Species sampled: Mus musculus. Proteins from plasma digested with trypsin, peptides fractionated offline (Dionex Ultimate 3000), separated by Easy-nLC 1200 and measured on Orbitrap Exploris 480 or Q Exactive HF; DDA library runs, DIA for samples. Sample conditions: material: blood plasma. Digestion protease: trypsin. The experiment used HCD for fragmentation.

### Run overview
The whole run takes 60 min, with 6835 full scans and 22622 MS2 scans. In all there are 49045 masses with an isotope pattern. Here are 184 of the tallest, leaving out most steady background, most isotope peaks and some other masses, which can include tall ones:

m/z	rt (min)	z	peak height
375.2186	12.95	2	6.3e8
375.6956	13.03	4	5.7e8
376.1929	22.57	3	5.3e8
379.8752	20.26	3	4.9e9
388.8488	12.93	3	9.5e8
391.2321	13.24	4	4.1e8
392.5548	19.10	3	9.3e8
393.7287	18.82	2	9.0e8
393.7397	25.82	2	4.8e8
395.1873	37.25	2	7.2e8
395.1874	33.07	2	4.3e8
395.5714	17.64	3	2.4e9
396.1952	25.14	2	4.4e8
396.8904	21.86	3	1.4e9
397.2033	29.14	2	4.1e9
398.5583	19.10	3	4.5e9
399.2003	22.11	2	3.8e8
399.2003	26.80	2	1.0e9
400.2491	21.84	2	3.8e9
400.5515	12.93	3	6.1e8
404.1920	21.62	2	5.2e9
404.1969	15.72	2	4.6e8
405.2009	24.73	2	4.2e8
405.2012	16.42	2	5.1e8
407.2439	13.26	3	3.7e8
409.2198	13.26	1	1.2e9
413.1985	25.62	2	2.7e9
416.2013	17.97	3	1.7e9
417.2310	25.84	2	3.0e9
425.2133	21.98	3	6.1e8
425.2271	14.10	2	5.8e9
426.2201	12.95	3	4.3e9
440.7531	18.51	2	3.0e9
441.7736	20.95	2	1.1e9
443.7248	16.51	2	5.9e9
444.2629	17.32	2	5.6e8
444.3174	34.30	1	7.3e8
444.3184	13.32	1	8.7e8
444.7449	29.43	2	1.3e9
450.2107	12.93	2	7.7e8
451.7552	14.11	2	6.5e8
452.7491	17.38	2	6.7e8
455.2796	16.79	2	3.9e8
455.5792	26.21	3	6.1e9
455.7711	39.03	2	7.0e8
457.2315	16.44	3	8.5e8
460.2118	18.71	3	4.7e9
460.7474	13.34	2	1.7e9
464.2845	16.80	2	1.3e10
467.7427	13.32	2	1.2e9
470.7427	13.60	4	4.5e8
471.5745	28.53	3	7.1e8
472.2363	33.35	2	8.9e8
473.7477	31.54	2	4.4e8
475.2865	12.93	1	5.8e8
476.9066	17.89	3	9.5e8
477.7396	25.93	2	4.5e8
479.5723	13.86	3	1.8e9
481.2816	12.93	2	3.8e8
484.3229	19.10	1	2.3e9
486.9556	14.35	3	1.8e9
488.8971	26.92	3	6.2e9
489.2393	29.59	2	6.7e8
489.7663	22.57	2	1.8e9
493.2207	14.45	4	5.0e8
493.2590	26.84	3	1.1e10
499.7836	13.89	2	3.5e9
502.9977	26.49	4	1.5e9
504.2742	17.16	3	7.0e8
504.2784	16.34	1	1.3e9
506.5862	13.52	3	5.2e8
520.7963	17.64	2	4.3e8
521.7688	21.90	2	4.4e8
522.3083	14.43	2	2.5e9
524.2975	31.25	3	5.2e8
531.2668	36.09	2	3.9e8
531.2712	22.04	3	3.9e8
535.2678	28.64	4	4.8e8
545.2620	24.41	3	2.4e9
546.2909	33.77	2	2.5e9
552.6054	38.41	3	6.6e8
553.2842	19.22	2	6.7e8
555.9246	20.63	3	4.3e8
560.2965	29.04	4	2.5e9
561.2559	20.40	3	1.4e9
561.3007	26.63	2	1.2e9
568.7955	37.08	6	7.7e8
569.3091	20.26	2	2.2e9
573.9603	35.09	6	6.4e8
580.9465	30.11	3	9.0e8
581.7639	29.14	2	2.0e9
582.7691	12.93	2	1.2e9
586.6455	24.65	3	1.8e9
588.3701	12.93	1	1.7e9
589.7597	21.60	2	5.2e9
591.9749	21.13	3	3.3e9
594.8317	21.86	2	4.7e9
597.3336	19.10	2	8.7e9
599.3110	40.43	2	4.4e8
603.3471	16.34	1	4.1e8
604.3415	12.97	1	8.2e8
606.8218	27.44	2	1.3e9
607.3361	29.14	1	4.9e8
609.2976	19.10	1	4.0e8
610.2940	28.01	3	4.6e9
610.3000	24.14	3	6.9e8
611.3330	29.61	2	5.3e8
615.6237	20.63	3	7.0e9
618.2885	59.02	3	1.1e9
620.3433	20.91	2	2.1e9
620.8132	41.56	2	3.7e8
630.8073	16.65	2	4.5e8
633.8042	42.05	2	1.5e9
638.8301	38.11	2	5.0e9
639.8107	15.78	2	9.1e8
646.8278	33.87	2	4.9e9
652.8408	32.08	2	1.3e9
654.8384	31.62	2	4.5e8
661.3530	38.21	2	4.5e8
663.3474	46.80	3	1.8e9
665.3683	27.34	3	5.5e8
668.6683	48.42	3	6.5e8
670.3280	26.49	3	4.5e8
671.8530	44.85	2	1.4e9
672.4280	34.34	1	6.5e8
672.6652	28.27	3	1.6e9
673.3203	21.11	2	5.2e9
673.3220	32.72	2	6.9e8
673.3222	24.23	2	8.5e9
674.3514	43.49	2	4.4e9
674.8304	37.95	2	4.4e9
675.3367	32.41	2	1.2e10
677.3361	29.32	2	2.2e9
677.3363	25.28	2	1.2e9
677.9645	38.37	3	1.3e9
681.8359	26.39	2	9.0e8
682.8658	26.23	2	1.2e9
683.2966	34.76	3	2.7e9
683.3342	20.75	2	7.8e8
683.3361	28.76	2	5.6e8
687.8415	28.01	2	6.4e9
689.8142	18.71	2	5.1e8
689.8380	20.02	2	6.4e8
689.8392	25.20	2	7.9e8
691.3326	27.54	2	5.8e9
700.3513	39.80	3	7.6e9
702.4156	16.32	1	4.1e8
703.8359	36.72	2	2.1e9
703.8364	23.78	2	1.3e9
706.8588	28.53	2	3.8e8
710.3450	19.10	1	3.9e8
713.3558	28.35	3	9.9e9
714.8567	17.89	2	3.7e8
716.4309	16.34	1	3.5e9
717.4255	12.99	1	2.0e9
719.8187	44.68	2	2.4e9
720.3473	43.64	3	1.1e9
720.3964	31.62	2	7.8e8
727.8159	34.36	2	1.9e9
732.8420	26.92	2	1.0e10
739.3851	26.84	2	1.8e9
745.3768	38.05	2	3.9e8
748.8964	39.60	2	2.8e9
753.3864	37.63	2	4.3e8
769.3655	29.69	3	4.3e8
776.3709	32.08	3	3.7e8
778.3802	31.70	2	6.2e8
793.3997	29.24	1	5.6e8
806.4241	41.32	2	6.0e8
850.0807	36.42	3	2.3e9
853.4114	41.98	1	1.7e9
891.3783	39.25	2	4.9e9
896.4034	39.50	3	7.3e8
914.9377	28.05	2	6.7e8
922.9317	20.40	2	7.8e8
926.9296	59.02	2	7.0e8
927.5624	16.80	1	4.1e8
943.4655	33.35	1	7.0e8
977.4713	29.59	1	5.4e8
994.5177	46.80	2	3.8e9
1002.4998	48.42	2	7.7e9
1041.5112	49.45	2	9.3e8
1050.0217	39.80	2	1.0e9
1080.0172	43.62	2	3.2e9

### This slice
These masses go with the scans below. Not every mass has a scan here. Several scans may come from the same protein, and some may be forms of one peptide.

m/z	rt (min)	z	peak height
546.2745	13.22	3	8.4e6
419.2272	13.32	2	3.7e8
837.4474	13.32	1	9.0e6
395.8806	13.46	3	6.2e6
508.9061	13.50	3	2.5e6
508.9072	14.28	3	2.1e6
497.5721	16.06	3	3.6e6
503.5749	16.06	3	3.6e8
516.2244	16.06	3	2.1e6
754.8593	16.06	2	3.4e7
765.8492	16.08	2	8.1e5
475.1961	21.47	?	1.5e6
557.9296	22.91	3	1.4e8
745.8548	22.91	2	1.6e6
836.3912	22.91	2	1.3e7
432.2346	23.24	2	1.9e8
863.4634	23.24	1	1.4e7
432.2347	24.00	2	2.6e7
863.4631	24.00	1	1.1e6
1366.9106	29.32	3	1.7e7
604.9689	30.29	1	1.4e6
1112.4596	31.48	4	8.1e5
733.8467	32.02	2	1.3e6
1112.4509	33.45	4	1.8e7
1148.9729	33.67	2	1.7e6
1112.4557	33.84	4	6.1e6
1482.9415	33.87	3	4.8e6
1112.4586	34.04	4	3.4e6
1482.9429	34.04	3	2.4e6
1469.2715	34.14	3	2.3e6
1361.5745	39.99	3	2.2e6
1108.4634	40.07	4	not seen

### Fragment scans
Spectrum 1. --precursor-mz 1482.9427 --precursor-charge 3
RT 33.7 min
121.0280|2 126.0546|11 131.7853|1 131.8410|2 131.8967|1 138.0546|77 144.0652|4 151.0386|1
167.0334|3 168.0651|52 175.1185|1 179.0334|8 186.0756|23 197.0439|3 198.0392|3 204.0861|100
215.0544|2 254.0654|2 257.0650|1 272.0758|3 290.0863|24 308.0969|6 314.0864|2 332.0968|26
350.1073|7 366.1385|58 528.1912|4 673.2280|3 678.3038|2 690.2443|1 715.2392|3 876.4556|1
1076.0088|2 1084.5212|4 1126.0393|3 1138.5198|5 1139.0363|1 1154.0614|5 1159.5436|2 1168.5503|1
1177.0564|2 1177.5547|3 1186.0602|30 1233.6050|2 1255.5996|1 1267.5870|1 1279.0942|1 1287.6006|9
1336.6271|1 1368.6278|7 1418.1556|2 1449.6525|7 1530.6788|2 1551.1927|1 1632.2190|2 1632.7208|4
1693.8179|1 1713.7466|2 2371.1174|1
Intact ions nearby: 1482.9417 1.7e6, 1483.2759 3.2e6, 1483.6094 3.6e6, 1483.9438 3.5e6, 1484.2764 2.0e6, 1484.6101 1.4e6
Fragment ions:
175.1185,y1
876.4556,b9
1138.5198,b11
1693.8179,b17
138.0546,ox HexNAc fragment
144.0652,ox HexNAc fragment
168.0651,ox HexNAc-2H2O
186.0756,ox HexNAc-H2O
204.0861,ox HexNAc
290.0863,ox NeuGc-H2O
308.0969,ox NeuGc
366.1385,ox HexHexNAc
528.1912,ox Hex2HexNAc
1084.5212,Y0(2+)
1186.0602,Y1(2+)
1287.6006,Y2(2+)
1368.6278,Y3(2+)
1449.6525,Y4(2+)
1530.6788,Y5(2+)
2371.1174,Y1
Call: YKGTAGNALM[Oxidation]DGASQLVGEN[Glycan:HexNAc5Hex4NeuGc2]R at M+1
Posterior probability: 90%
Source protein: Fibrinogen beta chain (Fgb, Q8K0E8)

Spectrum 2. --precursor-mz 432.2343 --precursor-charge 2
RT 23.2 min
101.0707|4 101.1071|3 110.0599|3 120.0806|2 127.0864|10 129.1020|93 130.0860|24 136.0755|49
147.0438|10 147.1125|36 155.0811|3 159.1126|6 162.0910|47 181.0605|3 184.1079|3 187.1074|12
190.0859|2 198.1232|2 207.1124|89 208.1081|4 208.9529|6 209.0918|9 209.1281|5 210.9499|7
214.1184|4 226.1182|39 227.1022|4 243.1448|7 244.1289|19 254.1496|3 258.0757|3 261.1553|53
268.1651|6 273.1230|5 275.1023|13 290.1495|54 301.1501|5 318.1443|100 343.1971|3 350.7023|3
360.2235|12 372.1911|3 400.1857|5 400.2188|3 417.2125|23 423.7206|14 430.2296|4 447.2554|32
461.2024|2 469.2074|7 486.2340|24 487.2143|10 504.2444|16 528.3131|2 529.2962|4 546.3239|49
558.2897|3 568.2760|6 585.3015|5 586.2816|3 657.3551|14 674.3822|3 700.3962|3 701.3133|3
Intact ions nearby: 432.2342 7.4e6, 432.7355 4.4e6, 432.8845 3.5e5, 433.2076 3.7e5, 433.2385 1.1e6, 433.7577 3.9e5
Fragment ions:
147.1125,y1
261.1553,y2
360.2235,y3
447.2554,y4
546.3239,y5
674.3822,y6
190.0859,b1
318.1443,b2
417.2125,b3
504.2444,b4
129.1020,y1-H2O
130.0860,y1-NH3
243.1448,y2-H2O
244.1289,y2-NH3
343.1971,y3-NH3
430.2296,y4-NH3
528.3131,y5-H2O
529.2962,y5-NH3
657.3551,y6-NH3
400.1857,b3-NH3
486.2340,b4-H2O
487.2143,b4-NH3
585.3015,b5-H2O
586.2816,b5-NH3
162.0910,a1
290.1495,a2
423.7206,p-NH3(2+)
159.1126,int(VS-CO)
187.1074,int(VS)
214.1184,int(VN)
301.1501,int(SVN)
400.2188,int(VSVN)
101.0707,immonium Q
101.1071,immonium K
136.0755,immonium Y
Call: [Delta:H(2)C(2)]-YQVSVNK
Posterior probability: 90%
Source protein: Fibrinogen beta chain (Fgb, Q8K0E8)

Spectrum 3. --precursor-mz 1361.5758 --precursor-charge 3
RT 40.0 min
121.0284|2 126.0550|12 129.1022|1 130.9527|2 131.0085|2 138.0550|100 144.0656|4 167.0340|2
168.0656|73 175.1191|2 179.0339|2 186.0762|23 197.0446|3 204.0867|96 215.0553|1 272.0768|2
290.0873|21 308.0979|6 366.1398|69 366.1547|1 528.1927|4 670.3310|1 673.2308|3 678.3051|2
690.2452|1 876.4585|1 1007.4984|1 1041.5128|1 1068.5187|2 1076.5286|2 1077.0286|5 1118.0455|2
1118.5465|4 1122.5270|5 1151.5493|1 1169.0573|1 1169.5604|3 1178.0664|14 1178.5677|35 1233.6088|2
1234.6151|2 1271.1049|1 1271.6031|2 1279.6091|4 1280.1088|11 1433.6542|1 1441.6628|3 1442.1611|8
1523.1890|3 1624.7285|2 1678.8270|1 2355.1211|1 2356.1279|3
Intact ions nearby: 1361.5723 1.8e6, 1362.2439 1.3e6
Fragment ions:
175.1191,y1
876.4585,b9
1007.4984,b10
1122.5270,b11
138.0550,ox HexNAc fragment
144.0656,ox HexNAc fragment
168.0656,ox HexNAc-2H2O
186.0762,ox HexNAc-H2O
204.0867,ox HexNAc
290.0873,ox NeuGc-H2O
308.0979,ox NeuGc
366.1398,ox HexHexNAc
528.1927,ox Hex2HexNAc
1076.5286,Y0(2+)
1178.0664,Y1(2+)
1279.6091,Y2(2+)
1441.6628,Y4(2+)
2355.1211,Y1
1077.0286,Y0(2+)+i
1178.5677,Y1(2+)+i
1280.1088,Y2(2+)+i
1442.1611,Y4(2+)+i
2356.1279,Y1+i
Call: YKGTAGNALMDGASQLVGEN[Glycan:HexNAc4Hex5NeuGc1]R at M+1
Posterior probability: 90%
Source protein: Fibrinogen beta chain (Fgb, Q8K0E8)

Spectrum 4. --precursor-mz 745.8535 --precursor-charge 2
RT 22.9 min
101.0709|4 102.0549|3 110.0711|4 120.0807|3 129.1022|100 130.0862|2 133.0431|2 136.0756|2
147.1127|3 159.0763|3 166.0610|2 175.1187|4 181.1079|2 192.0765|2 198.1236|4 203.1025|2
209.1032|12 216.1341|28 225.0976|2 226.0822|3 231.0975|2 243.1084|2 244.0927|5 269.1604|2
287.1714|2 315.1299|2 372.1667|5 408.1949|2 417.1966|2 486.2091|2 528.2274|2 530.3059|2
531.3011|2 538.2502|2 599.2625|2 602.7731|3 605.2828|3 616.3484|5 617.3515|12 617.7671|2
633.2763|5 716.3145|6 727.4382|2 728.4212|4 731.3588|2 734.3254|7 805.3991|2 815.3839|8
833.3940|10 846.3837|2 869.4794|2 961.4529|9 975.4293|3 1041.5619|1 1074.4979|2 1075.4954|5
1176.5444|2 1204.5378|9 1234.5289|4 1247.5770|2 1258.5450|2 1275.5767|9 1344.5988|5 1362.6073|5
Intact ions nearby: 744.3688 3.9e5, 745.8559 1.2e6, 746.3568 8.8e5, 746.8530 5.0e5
Fragment ions:
147.1127,y1
216.1341,y2
287.1714,y3
209.1032,b2
372.1667,b3
486.2091,b5
633.2763,b6
734.3254,b7
833.3940,b8
417.1966,b8(2+)
961.4529,b9
1075.4954,b10
538.2502,b10(2+)
1204.5378,b11
602.7731,b11(2+)
1275.5767,b12
1344.5988,b13
129.1022,y1-H2O
130.0862,y1-NH3
198.1236,y2-H2O
269.1604,y3-H2O
716.3145,b7-H2O
815.3839,b8-H2O
408.1949,b8-H2O(2+)
1258.5450,b12-NH3
181.1079,a2
605.2828,a6
805.3991,a8
1176.5444,a11
1247.5770,a12
226.0822,int(NE-H2O)
243.1084,int(QN)
244.0927,int(NE)
315.1299,int(NEA)
101.0709,immonium Q
102.0549,immonium E
110.0711,immonium H
120.0807,immonium F
136.0756,immonium Y
Call: AHYGGFTVQNEAS[Dehydrated]K
Posterior probability: 85%
Other possibilities: anything else (15%)
Source protein: Fibrinogen beta chain (Fgb, Q8K0E8)

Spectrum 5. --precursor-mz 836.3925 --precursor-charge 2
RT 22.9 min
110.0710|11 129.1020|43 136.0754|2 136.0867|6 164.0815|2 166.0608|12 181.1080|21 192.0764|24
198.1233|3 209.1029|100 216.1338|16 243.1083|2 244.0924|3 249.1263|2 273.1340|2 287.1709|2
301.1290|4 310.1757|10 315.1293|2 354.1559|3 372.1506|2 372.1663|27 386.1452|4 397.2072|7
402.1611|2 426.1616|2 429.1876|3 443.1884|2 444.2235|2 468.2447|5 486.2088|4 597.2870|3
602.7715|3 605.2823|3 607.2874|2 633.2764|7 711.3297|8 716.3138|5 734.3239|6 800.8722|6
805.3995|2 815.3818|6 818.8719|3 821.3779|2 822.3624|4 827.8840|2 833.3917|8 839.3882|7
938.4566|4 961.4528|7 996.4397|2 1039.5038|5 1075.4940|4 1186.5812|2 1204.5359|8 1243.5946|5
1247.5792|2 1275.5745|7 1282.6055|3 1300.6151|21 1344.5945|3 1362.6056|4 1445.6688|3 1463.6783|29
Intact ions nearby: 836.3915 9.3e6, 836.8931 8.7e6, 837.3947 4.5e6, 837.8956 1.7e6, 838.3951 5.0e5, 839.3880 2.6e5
Relative to scan 4, this peptide measures about 181.08 Da heavier. The peaks in common include scan 4's b6, b7, b8, b9, b10, b11, b11(2+) and b12. Moved by the same mass: that scan's y2 to 397.2072 (y3 here), y3 to 468.2447 (y4 here).
Fragment ions:
310.1757,y2
397.2072,y3
468.2447,y4
597.2870,y5
711.3297,y6
839.3882,y7
938.4566,y8
1039.5038,y9
1186.5812,y10
1243.5946,y11
1300.6151,y12
1463.6783,y13
800.8722,y14(2+)
209.1029,b2
372.1663,b3
429.1876,b4
486.2088,b5
633.2764,b6
734.3239,b7
833.3917,b8
961.4528,b9
1075.4940,b10
1204.5359,b11
602.7715,b11(2+)
1275.5745,b12
1362.6056,b13
821.3779,y7-H2O
822.3624,y7-NH3
1282.6055,y12-H2O
1445.6688,y13-H2O
354.1559,b3-H2O
716.3138,b7-H2O
815.3818,b8-H2O
1344.5945,b13-H2O
181.1080,a2
605.2823,a6
805.3995,a8
1247.5792,a12
827.8840,p-NH3(2+)
198.1233,int(SK-H2O)
216.1338,int(SK)
243.1083,int(QN)
244.0924,int(NE)
273.1340,int(HY-CO)
287.1709,int(ASK)
301.1290,int(HY)
315.1293,int(NEA)
372.1506,int(QNE)
402.1611,int(NEAS)
443.1884,int(QNEA)
110.0710,immonium H
136.0754,immonium Y
Call: AHYGGFTVQNEASKY
Posterior probability: 99%
Source protein: Fibrinogen beta chain (Fgb, Q8K0E8)

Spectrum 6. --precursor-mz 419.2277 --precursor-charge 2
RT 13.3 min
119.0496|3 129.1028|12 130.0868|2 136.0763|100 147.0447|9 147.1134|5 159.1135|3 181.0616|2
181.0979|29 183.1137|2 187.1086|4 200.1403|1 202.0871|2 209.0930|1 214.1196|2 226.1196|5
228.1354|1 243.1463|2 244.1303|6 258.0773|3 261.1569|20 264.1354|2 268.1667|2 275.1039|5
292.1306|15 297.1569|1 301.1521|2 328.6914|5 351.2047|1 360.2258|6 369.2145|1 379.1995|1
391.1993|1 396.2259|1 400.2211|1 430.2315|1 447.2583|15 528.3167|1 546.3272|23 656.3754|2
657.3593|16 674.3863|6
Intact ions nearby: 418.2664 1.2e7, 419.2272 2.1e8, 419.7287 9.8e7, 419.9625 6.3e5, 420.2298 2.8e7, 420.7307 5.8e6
Compared with scan 2, this peptide measures about 26.01 Da lighter. Recurring here: that scan's y1, y2, y3, y4, y5 and y6. Moved by the same mass: that scan's b2 to 292.1306, b3 to 391.1993.
Fragment ions:
147.1134,y1
261.1569,y2
360.2258,y3
447.2583,y4
546.3272,y5
674.3863,y6
292.1306,b2
391.1993,b3
129.1028,y1-H2O
130.0868,y1-NH3
243.1463,y2-H2O
244.1303,y2-NH3
430.2315,y4-NH3
528.3167,y5-H2O
656.3754,y6-H2O
657.3593,y6-NH3
328.6914,y6-H2O(2+)
275.1039,b2-NH3
264.1354,a2
159.1135,int(VS-CO)
187.1086,int(VS)
200.1403,int(QV-CO)
214.1196,int(VN)
228.1354,int(QV)
301.1521,int(SVN)
400.2211,int(VSVN)
136.0763,immonium Y
Call: YQVSVNK
Posterior probability: 99%
Source protein: Fibrinogen beta chain (Fgb, Q8K0E8)

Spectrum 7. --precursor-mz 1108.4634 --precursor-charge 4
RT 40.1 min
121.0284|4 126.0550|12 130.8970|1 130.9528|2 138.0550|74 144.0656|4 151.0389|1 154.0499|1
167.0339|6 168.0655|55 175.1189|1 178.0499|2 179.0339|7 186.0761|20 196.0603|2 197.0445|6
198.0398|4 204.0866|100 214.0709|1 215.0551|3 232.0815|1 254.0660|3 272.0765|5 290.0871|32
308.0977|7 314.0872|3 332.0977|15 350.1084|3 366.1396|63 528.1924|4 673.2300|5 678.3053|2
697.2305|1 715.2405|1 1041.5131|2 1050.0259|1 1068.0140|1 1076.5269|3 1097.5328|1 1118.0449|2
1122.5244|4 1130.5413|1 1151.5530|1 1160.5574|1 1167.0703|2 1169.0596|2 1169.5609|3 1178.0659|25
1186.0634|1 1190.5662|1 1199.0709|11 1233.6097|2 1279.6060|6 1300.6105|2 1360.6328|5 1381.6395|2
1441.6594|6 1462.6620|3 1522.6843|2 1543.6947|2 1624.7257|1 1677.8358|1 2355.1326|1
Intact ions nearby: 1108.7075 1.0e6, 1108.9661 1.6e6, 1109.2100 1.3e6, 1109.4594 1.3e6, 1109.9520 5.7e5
Fragment ions: no assignments
Call: none found

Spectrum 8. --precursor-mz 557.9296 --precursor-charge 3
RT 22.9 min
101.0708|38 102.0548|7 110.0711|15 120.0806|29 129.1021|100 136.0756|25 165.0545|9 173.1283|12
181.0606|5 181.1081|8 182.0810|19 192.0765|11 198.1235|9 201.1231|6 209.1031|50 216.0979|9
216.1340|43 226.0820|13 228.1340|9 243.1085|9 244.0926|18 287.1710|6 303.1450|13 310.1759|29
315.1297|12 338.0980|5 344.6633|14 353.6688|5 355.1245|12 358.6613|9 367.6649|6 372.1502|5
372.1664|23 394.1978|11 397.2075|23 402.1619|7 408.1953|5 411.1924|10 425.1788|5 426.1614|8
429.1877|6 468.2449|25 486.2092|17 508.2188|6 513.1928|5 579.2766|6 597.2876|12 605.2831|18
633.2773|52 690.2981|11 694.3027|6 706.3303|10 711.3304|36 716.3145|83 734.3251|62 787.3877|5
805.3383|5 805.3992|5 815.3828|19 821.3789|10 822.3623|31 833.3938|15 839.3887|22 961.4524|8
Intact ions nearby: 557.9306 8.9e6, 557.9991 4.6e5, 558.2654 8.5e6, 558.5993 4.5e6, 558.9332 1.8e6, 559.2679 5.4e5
The same neutral mass as scan 5, in a different charge state and at about the same time. The peaks in common include that scan's b8, b9, y2, y3, y4, y5, y6 and y7.
Fragment ions:
182.0810,y1
310.1759,y2
397.2075,y3
468.2449,y4
597.2876,y5
711.3304,y6
839.3887,y7
209.1031,b2
372.1664,b3
429.1877,b4
486.2092,b5
633.2773,b6
734.3251,b7
367.6649,b7(2+)
833.3938,b8
961.4524,b9
579.2766,y5-H2O
694.3027,y6-NH3
821.3789,y7-H2O
822.3623,y7-NH3
411.1924,y7-H2O(2+)
716.3145,b7-H2O
358.6613,b7-H2O(2+)
815.3828,b8-H2O
408.1953,b8-H2O(2+)
181.1081,a2
605.2831,a6
706.3303,a7
805.3992,a8
173.1283,int(TV-CO)
198.1235,int(SK-H2O)
201.1231,int(TV)
216.0979,int(NE-CO)
216.1340,int(SK)
226.0820,int(NE-H2O)
228.1340,int(VQ)
243.1085,int(QN)
244.0926,int(NE)
287.1710,int(ASK)
315.1297,int(NEA)
372.1502,int(QNE)
402.1619,int(NEAS)
425.1788,int(YGGF)
101.0708,immonium Q
102.0548,immonium E
110.0711,immonium H
120.0806,immonium F
136.0756,immonium Y
Call: AHYGGFTVQNEASKY
Posterior probability: 99%
Source protein: Fibrinogen beta chain (Fgb, Q8K0E8)

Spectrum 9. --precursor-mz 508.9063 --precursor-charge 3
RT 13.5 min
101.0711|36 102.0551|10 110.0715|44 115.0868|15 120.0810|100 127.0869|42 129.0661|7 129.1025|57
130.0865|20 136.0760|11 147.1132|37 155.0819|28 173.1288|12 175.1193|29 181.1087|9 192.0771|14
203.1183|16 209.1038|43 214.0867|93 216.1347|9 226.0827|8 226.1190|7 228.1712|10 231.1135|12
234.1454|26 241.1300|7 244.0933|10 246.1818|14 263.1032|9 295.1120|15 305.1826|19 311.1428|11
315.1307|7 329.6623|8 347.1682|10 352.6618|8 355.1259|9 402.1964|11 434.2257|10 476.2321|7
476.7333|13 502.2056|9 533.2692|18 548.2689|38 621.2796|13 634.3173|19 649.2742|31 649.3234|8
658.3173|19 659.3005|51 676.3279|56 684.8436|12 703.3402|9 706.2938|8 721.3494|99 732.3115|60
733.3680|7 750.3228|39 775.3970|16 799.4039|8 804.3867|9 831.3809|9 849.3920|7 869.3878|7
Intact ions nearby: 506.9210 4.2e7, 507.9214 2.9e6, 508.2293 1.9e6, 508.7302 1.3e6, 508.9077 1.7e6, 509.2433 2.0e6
Fragment ions: no assignments
Call: not identified

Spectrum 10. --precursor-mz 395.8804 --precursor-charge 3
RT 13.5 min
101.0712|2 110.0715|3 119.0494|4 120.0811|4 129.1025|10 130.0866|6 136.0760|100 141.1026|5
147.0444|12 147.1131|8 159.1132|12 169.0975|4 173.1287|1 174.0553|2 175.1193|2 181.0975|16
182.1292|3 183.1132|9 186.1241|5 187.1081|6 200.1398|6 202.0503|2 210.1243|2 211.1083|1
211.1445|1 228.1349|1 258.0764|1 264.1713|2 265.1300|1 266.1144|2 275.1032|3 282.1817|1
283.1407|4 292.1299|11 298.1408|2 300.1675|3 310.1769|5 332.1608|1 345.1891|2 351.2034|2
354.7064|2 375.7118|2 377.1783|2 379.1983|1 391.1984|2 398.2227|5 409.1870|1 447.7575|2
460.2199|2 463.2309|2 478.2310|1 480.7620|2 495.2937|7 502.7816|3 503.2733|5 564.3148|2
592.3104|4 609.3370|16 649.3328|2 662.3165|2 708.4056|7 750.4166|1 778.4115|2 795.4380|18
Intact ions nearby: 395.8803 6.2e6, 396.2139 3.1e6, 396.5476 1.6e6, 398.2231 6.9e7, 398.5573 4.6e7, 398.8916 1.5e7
Compared with scan 6, the neutral mass is about 348.18 Da heavier. The peaks in common include that scan's b2, b3 and y1. Shifted by that mass: scan 6's y2 to 609.3370 (y4 here), y3 to 708.4056 (y5 here), y4 to 795.4380 (y6 here).
Fragment ions:
147.1131,y1
310.1769,y2
495.2937,y3
609.3370,y4
708.4056,y5
354.7064,y5(2+)
795.4380,y6
398.2227,y6(2+)
447.7575,y7(2+)
292.1299,b2
391.1984,b3
478.2310,b4
129.1025,y1-H2O
130.0866,y1-NH3
592.3104,y4-NH3
778.4115,y6-NH3
502.7816,y8-H2O(2+)
503.2733,y8-NH3(2+)
275.1032,b2-NH3
460.2199,b4-H2O
159.1132,int(VS-CO)
169.0975,int(VS-H2O)
187.1081,int(VS)
200.1398,int(QV-CO)
228.1349,int(QV)
300.1675,int(NK[Carbamidomethyl])
463.2309,int(NK[Carbamidomethyl]Y)
101.0712,immonium Q
136.0760,immonium Y
Call: YQVSVNK[Carbamidomethyl]YK
Posterior probability: 90%
Source protein: Fibrinogen beta chain (Fgb, Q8K0E8)

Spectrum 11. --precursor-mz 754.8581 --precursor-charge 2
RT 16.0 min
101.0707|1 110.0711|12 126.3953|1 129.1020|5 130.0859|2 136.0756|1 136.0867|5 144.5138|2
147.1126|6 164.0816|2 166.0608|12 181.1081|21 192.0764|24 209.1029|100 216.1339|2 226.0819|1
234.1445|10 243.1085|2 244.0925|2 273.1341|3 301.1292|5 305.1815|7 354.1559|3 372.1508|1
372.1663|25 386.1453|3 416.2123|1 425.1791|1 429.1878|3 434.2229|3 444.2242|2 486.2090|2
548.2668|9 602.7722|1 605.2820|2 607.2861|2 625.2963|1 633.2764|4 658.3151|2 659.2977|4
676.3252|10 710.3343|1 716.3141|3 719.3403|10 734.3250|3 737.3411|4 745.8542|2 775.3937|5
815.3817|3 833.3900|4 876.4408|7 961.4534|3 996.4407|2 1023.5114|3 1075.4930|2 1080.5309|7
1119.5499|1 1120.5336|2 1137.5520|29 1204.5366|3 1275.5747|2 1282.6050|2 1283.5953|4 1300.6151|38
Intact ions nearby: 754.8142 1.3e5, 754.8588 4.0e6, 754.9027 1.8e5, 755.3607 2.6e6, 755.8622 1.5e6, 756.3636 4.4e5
Compared with scan 4, the neutral mass is about 18.01 Da heavier. The peaks in common include that scan's b7, b8, b9, b10, b11, b11(2+), b12 and y1. Shifted by that mass: scan 4's y2 to 234.1445, y3 to 305.1815.
Fragment ions:
147.1126,y1
234.1445,y2
305.1815,y3
434.2229,y4
548.2668,y5
676.3252,y6
775.3937,y7
876.4408,y8
1023.5114,y9
1080.5309,y10
1137.5520,y11
1300.6151,y12
719.3403,y13(2+)
209.1029,b2
372.1663,b3
429.1878,b4
486.2090,b5
633.2764,b6
734.3250,b7
833.3900,b8
961.4534,b9
1075.4930,b10
1204.5366,b11
602.7722,b11(2+)
1275.5747,b12
129.1020,y1-H2O
130.0859,y1-NH3
216.1339,y2-H2O
416.2123,y4-H2O
658.3151,y6-H2O
659.2977,y6-NH3
1119.5499,y11-H2O
1120.5336,y11-NH3
1282.6050,y12-H2O
1283.5953,y12-NH3
710.3343,y13-H2O(2+)
354.1559,b3-H2O
716.3141,b7-H2O
815.3817,b8-H2O
181.1081,a2
605.2820,a6
745.8542,p-H2O(2+)
226.0819,int(NE-H2O)
243.1085,int(QN)
244.0925,int(NE)
273.1341,int(HY-CO)
301.1292,int(HY)
372.1508,int(QNE)
425.1791,int(YGGF)
101.0707,immonium Q
110.0711,immonium H
136.0756,immonium Y
Call: AHYGGFTVQNEASK
Posterior probability: 99%
Source protein: Fibrinogen beta chain (Fgb, Q8K0E8)

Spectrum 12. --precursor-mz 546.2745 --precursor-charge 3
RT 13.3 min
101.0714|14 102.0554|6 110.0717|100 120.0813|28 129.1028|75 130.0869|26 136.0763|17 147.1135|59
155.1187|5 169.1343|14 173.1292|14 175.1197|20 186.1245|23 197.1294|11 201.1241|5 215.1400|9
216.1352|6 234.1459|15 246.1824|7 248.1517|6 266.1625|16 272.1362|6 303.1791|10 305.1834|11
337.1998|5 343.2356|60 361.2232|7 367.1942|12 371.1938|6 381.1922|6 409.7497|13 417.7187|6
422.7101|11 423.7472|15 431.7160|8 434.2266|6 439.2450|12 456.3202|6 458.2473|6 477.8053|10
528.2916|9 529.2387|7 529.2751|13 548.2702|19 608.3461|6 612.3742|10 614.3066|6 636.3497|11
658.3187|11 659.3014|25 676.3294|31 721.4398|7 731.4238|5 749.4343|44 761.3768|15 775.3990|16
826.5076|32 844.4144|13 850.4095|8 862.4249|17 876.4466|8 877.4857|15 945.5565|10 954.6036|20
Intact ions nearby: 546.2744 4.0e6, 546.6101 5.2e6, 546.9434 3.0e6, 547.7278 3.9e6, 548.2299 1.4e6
Against scan 11, this peptide measures about 128.10 Da heavier. Recurring here: that scan's y1, y2, y3, y4, y5, y6, y7 and y8. Moved by the same mass: scan 11's b2 to 337.1998 (b3 here), b5 to 614.3066 (b6 here), b6 to 761.3768 (b7 here), b7 to 862.4249 (b8 here).
Fragment ions:
147.1135,y1
234.1459,y2
305.1834,y3
434.2266,y4
548.2702,y5
676.3294,y6
775.3990,y7
876.4466,y8
337.1998,b3
614.3066,b6
761.3768,b7
381.1922,b7(2+)
862.4249,b8
431.7160,b8(2+)
129.1028,y1-H2O
130.0869,y1-NH3
216.1352,y2-H2O
658.3187,y6-H2O
659.3014,y6-NH3
844.4144,b8-H2O
422.7101,b8-H2O(2+)
173.1292,int(TV-CO)
201.1241,int(TV)
101.0714,immonium Q
102.0554,immonium E
110.0717,immonium H
120.0813,immonium F
136.0763,immonium Y
Call: KAHYGGFTVQNEASK
Posterior probability: 98%
Source protein: Fibrinogen beta chain (Fgb, Q8K0E8)

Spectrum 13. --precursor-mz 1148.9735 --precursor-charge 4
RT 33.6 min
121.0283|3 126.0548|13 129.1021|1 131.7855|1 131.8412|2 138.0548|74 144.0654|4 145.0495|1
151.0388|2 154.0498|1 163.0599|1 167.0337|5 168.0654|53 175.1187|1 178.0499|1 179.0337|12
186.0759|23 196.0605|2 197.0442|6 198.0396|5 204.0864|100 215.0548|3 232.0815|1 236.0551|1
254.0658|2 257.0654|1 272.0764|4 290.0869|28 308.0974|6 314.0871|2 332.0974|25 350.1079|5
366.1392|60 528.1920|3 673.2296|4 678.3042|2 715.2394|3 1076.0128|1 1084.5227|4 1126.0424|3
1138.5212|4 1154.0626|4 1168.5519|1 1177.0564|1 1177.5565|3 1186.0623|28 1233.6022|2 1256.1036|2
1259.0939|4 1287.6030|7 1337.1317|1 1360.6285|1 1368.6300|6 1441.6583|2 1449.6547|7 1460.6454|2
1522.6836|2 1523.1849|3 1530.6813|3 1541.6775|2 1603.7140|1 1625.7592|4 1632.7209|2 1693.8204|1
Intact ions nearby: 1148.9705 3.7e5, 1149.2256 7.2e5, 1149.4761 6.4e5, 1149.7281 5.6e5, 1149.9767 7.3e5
Fragment ions: no assignments
Call: no confident match

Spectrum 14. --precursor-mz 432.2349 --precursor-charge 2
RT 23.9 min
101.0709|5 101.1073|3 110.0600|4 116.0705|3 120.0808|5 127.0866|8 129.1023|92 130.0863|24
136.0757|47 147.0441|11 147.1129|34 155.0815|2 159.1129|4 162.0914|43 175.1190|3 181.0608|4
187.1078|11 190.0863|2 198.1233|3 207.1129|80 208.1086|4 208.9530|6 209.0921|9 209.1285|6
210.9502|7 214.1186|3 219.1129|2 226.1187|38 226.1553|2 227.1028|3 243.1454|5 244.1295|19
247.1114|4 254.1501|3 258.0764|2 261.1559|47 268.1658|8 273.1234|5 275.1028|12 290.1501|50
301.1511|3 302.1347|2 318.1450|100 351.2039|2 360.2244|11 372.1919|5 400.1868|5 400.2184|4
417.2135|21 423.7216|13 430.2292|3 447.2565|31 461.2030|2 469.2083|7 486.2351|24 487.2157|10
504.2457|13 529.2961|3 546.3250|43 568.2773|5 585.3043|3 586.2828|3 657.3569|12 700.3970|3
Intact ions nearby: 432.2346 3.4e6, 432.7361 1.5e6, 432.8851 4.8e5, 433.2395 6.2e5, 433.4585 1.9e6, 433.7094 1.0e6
The same precursor as scan 2. Recurring here: scan 2's b2, b3, b4, y1, y2, y3, y4 and y5.
Fragment ions:
147.1129,y1
261.1559,y2
360.2244,y3
447.2565,y4
546.3250,y5
190.0863,b1
318.1450,b2
417.2135,b3
504.2457,b4
129.1023,y1-H2O
130.0863,y1-NH3
243.1454,y2-H2O
244.1295,y2-NH3
430.2292,y4-NH3
529.2961,y5-NH3
657.3569,y6-NH3
400.1868,b3-NH3
486.2351,b4-H2O
487.2157,b4-NH3
585.3043,b5-H2O
586.2828,b5-NH3
162.0914,a1
290.1501,a2
423.7216,p-NH3(2+)
159.1129,int(VS-CO)
187.1078,int(VS)
214.1186,int(VN)
301.1511,int(SVN)
400.2184,int(VSVN)
101.0709,immonium Q
101.1073,immonium K
136.0757,immonium Y
Call: [Delta:H(2)C(2)]-YQVSVNK
Posterior probability: 90%
Source protein: Fibrinogen beta chain (Fgb, Q8K0E8)

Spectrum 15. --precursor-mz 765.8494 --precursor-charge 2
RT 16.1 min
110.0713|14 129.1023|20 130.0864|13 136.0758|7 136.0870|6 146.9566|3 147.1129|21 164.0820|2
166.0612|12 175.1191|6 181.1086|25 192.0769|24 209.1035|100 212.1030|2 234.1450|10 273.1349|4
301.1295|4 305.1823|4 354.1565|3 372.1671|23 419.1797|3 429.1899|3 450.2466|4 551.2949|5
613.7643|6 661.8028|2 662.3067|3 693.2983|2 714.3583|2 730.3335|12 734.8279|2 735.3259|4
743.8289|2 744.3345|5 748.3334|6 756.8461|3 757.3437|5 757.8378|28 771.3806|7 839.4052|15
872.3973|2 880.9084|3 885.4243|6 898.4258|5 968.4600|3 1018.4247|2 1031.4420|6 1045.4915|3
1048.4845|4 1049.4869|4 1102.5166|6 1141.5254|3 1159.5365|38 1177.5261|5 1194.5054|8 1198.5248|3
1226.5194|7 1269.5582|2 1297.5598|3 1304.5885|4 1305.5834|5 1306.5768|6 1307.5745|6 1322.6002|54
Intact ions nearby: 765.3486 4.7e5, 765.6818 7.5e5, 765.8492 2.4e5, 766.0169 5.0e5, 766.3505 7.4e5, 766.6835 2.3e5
Compared with scan 11, this peptide measures about 21.98 Da heavier. Shared peaks include scan 11's b2, b3, b4, y1, y2 and y3. Moved by the same mass, divided by the ion's charge: that scan's b11 to 1226.5194, b11(2+) to 613.7643, b12 to 1297.5598, y8 to 898.4258, y9 to 1045.4915.
Fragment ions:
147.1129,y1
234.1450,y2
305.1823,y3
898.4258,y8
1045.4915,y9
1102.5166,y10
1159.5365,y11
1322.6002,y12
661.8028,y12(2+)
730.3335,y13(2+)
209.1035,b2
372.1671,b3
429.1899,b4
1226.5194,b11
613.7643,b11(2+)
1297.5598,b12
129.1023,y1-H2O
130.0864,y1-NH3
1141.5254,y11-H2O
1304.5885,y12-H2O
1305.5834,y12-NH3
354.1565,b3-H2O
181.1086,a2
1198.5248,a11
1269.5582,a12
756.8461,p-H2O(2+)
757.3437,p-NH3(2+)
273.1349,int(HY-CO)
301.1295,int(HY)
110.0713,immonium H
136.0758,immonium Y
662.3067,y12(2+)+i
1306.5768,y12-NH3+i
1307.5745,y12-NH3+2i
Call: AHYGGFTVQNEASK plus a sodium ion in place of a proton (+21.982 Da), site not determined
Posterior probability: 90%
Source protein: Fibrinogen beta chain (Fgb, Q8K0E8)

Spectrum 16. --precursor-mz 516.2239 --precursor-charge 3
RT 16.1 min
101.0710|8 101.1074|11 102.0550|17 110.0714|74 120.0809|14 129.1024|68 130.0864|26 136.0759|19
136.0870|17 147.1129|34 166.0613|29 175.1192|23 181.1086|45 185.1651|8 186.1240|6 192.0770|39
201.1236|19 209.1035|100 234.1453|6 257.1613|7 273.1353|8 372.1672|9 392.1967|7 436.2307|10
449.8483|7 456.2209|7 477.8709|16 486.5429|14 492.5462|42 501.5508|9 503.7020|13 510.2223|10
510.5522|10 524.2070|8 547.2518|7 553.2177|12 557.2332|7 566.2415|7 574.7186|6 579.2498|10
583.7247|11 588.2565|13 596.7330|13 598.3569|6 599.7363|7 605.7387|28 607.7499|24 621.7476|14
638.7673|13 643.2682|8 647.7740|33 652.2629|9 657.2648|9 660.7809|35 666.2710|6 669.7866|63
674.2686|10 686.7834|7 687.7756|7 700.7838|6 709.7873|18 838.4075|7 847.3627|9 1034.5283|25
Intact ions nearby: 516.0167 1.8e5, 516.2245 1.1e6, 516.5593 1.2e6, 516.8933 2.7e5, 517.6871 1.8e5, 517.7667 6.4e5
Fragment ions: no assignments
Call: none found

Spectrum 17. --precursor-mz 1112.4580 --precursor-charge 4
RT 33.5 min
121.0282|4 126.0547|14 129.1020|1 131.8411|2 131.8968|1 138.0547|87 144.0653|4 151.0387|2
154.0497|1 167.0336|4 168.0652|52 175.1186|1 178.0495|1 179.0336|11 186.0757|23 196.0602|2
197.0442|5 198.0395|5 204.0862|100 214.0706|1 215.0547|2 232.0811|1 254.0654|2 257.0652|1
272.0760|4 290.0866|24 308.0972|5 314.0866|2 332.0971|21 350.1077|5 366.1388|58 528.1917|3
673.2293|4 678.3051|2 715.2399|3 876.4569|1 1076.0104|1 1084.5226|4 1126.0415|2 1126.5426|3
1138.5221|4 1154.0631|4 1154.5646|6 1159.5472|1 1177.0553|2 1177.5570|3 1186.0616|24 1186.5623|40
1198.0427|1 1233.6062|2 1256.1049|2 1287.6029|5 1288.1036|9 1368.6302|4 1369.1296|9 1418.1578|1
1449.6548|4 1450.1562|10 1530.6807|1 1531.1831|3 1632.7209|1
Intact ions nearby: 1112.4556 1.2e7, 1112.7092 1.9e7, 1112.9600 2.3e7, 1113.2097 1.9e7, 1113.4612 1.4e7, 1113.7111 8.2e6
Fragment ions: no assignments
Call: unidentified

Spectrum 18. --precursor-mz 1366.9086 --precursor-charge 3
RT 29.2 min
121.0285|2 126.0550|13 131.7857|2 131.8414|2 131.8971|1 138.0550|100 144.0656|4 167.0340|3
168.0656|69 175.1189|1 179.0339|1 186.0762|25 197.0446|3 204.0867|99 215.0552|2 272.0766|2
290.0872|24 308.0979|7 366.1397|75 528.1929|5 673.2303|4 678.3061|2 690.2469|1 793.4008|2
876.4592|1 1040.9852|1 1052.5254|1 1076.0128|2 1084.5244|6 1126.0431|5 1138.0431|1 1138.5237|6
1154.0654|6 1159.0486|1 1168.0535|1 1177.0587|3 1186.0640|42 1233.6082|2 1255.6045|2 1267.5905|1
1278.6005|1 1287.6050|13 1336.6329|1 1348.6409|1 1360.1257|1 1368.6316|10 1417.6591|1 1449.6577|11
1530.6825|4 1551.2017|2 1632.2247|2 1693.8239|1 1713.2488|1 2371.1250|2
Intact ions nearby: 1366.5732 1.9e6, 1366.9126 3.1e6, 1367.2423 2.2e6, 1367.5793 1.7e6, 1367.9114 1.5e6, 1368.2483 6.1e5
Fragment ions:
175.1189,y1
876.4592,b9
1138.5237,b11
1693.8239,b17
138.0550,ox HexNAc fragment
144.0656,ox HexNAc fragment
168.0656,ox HexNAc-2H2O
186.0762,ox HexNAc-H2O
204.0867,ox HexNAc
290.0872,ox NeuGc-H2O
308.0979,ox NeuGc
366.1397,ox HexHexNAc
528.1929,ox Hex2HexNAc
1084.5244,Y0(2+)
1186.0640,Y1(2+)
1287.6050,Y2(2+)
1368.6316,Y3(2+)
1449.6577,Y4(2+)
1530.6825,Y5(2+)
2371.1250,Y1
Call: YKGTAGNALM[Oxidation]DGASQLVGEN[Glycan:HexNAc4Hex5NeuGc1]R at M+1
Posterior probability: 90%
Source protein: Fibrinogen beta chain (Fgb, Q8K0E8)

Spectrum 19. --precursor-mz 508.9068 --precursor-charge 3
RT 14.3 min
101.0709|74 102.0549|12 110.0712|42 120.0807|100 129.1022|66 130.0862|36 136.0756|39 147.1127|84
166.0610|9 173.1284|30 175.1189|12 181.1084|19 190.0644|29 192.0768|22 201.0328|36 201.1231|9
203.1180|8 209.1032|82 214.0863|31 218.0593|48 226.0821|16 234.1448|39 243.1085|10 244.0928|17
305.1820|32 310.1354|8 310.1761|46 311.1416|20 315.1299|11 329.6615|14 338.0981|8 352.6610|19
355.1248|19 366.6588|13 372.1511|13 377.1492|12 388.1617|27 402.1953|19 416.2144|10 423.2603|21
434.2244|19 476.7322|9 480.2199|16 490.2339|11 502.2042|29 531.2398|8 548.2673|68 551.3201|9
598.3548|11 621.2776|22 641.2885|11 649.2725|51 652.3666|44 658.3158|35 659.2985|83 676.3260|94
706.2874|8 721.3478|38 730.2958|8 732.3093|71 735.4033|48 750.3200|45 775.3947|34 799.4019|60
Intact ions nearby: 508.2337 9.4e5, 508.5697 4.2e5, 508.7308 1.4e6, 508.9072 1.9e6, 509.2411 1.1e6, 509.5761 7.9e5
Fragment ions: no assignments
Call: unidentified

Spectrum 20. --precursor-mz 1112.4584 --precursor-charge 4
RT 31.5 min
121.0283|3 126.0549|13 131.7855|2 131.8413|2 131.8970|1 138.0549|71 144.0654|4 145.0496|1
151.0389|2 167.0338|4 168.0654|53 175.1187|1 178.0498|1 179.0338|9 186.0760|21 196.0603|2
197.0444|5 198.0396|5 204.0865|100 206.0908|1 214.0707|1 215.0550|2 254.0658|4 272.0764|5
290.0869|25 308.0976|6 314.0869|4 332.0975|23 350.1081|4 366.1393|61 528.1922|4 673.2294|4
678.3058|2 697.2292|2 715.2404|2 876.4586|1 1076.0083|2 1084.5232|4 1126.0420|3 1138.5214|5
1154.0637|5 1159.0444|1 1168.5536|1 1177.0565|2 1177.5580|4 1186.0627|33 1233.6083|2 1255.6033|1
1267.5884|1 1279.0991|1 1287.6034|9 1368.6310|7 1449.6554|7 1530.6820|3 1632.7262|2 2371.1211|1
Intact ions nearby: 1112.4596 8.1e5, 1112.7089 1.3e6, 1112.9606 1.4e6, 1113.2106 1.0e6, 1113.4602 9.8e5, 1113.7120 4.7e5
Fragment ions: no assignments
Call: unknown

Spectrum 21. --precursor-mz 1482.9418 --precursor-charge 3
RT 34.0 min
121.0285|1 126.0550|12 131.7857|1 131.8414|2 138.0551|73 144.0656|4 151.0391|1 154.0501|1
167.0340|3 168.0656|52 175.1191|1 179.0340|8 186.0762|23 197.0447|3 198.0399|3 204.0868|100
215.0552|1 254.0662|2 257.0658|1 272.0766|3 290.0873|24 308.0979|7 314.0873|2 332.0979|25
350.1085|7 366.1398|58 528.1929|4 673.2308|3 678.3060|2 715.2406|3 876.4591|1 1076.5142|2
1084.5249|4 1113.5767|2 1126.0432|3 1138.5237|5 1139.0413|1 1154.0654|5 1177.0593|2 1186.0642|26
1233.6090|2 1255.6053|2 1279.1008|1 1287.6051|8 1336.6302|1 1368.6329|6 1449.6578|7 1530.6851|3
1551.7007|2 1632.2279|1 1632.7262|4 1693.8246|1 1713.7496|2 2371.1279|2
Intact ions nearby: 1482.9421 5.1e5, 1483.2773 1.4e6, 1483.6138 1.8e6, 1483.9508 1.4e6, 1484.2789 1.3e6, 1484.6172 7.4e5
Fragment ions:
175.1191,y1
876.4591,b9
1138.5237,b11
1693.8246,b17
138.0551,ox HexNAc fragment
144.0656,ox HexNAc fragment
168.0656,ox HexNAc-2H2O
186.0762,ox HexNAc-H2O
204.0868,ox HexNAc
290.0873,ox NeuGc-H2O
308.0979,ox NeuGc
366.1398,ox HexHexNAc
528.1929,ox Hex2HexNAc
1084.5249,Y0(2+)
1186.0642,Y1(2+)
1287.6051,Y2(2+)
1368.6329,Y3(2+)
1449.6578,Y4(2+)
1530.6851,Y5(2+)
2371.1279,Y1
Call: YKGTAGNALM[Oxidation]DGASQLVGEN[Glycan:HexNAc5Hex4NeuGc2]R at M+1
Posterior probability: 90%
Source protein: Fibrinogen beta chain (Fgb, Q8K0E8)

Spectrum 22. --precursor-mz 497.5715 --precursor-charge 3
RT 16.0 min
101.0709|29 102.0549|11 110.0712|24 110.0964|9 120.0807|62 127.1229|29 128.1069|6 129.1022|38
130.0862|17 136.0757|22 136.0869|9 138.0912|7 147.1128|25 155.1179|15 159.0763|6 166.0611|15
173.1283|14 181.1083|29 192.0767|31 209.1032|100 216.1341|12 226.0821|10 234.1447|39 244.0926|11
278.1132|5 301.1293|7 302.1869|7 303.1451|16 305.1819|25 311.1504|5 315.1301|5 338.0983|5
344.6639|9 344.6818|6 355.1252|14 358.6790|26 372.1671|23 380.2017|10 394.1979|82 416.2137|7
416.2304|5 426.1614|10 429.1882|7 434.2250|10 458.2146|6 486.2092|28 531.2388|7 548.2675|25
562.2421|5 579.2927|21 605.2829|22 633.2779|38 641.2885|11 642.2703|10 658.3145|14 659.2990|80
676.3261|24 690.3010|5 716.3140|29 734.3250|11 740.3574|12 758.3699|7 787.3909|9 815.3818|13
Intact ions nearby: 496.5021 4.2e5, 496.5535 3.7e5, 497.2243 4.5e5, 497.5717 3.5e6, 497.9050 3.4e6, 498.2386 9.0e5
The same neutral mass as scan 4, at another charge, but 7 min earlier. A modification may sit on another residue here, which would move the fragments between the two sites. Recurring here: scan 4's b2, b3, b5, b6 and y1.
Fragment ions:
147.1128,y1
234.1447,y2
305.1819,y3
434.2250,y4
548.2675,y5
676.3261,y6
209.1032,b2
372.1671,b3
429.1882,b4
486.2092,b5
633.2779,b6
716.3140,b7
815.3818,b8
129.1022,y1-H2O
130.0862,y1-NH3
216.1341,y2-H2O
416.2137,y4-H2O
531.2388,y5-NH3
658.3145,y6-H2O
659.2990,y6-NH3
758.3699,y7-NH3
181.1083,a2
458.2146,a5
605.2829,a6
787.3909,a8
159.0763,int(AS)
226.0821,int(NE-H2O)
244.0926,int(NE)
278.1132,int(YGG)
301.1293,int(HY)
315.1301,int(NEA)
101.0709,immonium Q
102.0549,immonium E
110.0712,immonium H
120.0807,immonium F
136.0757,immonium Y
Call: AHYGGFT[Dehydrated]VQNEASK
Posterior probability: 75%
Other possibilities: anything else (25%)
Source protein: Fibrinogen beta chain (Fgb, Q8K0E8), if the peptide is right

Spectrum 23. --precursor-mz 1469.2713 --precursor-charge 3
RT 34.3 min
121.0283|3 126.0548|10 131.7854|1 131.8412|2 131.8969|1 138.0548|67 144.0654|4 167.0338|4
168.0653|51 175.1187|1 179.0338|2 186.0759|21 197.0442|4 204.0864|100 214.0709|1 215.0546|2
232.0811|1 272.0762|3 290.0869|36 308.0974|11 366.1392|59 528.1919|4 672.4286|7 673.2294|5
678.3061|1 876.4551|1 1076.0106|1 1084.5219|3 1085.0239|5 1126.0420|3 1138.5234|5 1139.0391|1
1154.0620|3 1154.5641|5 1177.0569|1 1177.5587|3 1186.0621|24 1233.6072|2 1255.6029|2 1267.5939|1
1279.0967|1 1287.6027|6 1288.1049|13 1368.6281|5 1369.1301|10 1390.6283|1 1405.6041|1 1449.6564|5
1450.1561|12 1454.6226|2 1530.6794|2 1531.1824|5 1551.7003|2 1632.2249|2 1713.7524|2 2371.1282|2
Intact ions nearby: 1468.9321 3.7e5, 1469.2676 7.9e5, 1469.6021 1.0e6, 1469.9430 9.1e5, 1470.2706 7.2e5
Fragment ions: no assignments
Call: unknown

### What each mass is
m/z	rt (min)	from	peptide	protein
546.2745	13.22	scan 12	KAHYGGFTVQNEASK	Fgb
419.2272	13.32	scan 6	YQVSVNK	Fgb
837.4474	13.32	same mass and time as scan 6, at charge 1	YQVSVNK	Fgb
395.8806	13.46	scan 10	YQVSVNK[Carbamidomethyl]YK	Fgb
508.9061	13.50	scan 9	unknown	-
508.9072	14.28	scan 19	unknown	-
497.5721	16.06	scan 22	AHYGGFT[Dehydrated]VQNEASK (uncertain)	Fgb, if the peptide is right
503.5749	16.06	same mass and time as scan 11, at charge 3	AHYGGFTVQNEASK	Fgb
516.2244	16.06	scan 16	unknown	-
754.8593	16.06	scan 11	AHYGGFTVQNEASK	Fgb
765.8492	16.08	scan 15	AHYGGFTVQNEASK, carrying a sodium ion in place of a proton (+21.982 Da) at an undetermined site	Fgb
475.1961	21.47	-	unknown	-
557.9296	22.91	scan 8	AHYGGFTVQNEASKY	Fgb
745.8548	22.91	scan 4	AHYGGFTVQNEAS[Dehydrated]K	Fgb
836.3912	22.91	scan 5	AHYGGFTVQNEASKY	Fgb
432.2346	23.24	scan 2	[Delta:H(2)C(2)]-YQVSVNK	Fgb
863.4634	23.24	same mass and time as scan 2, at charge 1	[Delta:H(2)C(2)]-YQVSVNK	Fgb
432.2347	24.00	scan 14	[Delta:H(2)C(2)]-YQVSVNK	Fgb
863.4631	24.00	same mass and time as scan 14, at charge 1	[Delta:H(2)C(2)]-YQVSVNK	Fgb
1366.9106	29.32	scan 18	YKGTAGNALM[Oxidation]DGASQLVGEN[Glycan:HexNAc4Hex5NeuGc1]R at M+1	Fgb
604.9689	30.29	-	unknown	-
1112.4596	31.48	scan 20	unknown	-
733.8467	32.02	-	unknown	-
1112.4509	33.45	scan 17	unknown	-
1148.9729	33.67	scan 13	unknown	-
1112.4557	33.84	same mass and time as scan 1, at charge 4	YKGTAGNALM[Oxidation]DGASQLVGEN[Glycan:HexNAc5Hex4NeuGc2]R at M+1	Fgb
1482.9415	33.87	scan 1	YKGTAGNALM[Oxidation]DGASQLVGEN[Glycan:HexNAc5Hex4NeuGc2]R at M+1	Fgb
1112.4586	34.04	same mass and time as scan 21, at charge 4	YKGTAGNALM[Oxidation]DGASQLVGEN[Glycan:HexNAc5Hex4NeuGc2]R at M+1	Fgb
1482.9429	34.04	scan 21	YKGTAGNALM[Oxidation]DGASQLVGEN[Glycan:HexNAc5Hex4NeuGc2]R at M+1	Fgb
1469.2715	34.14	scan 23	unknown	-
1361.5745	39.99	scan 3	YKGTAGNALMDGASQLVGEN[Glycan:HexNAc4Hex5NeuGc1]R at M+1	Fgb
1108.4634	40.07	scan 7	unknown	-

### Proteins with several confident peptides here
- Scans 1, 2, 3, 4, 5, 6, 8, 10, 11, 12, 14, 15, 18 and 21: 6 peptides of Fibrinogen beta chain (Fgb, Q8K0E8). These scans cover residues 343-385 of its 481 residues. Scan 22 may belong here too.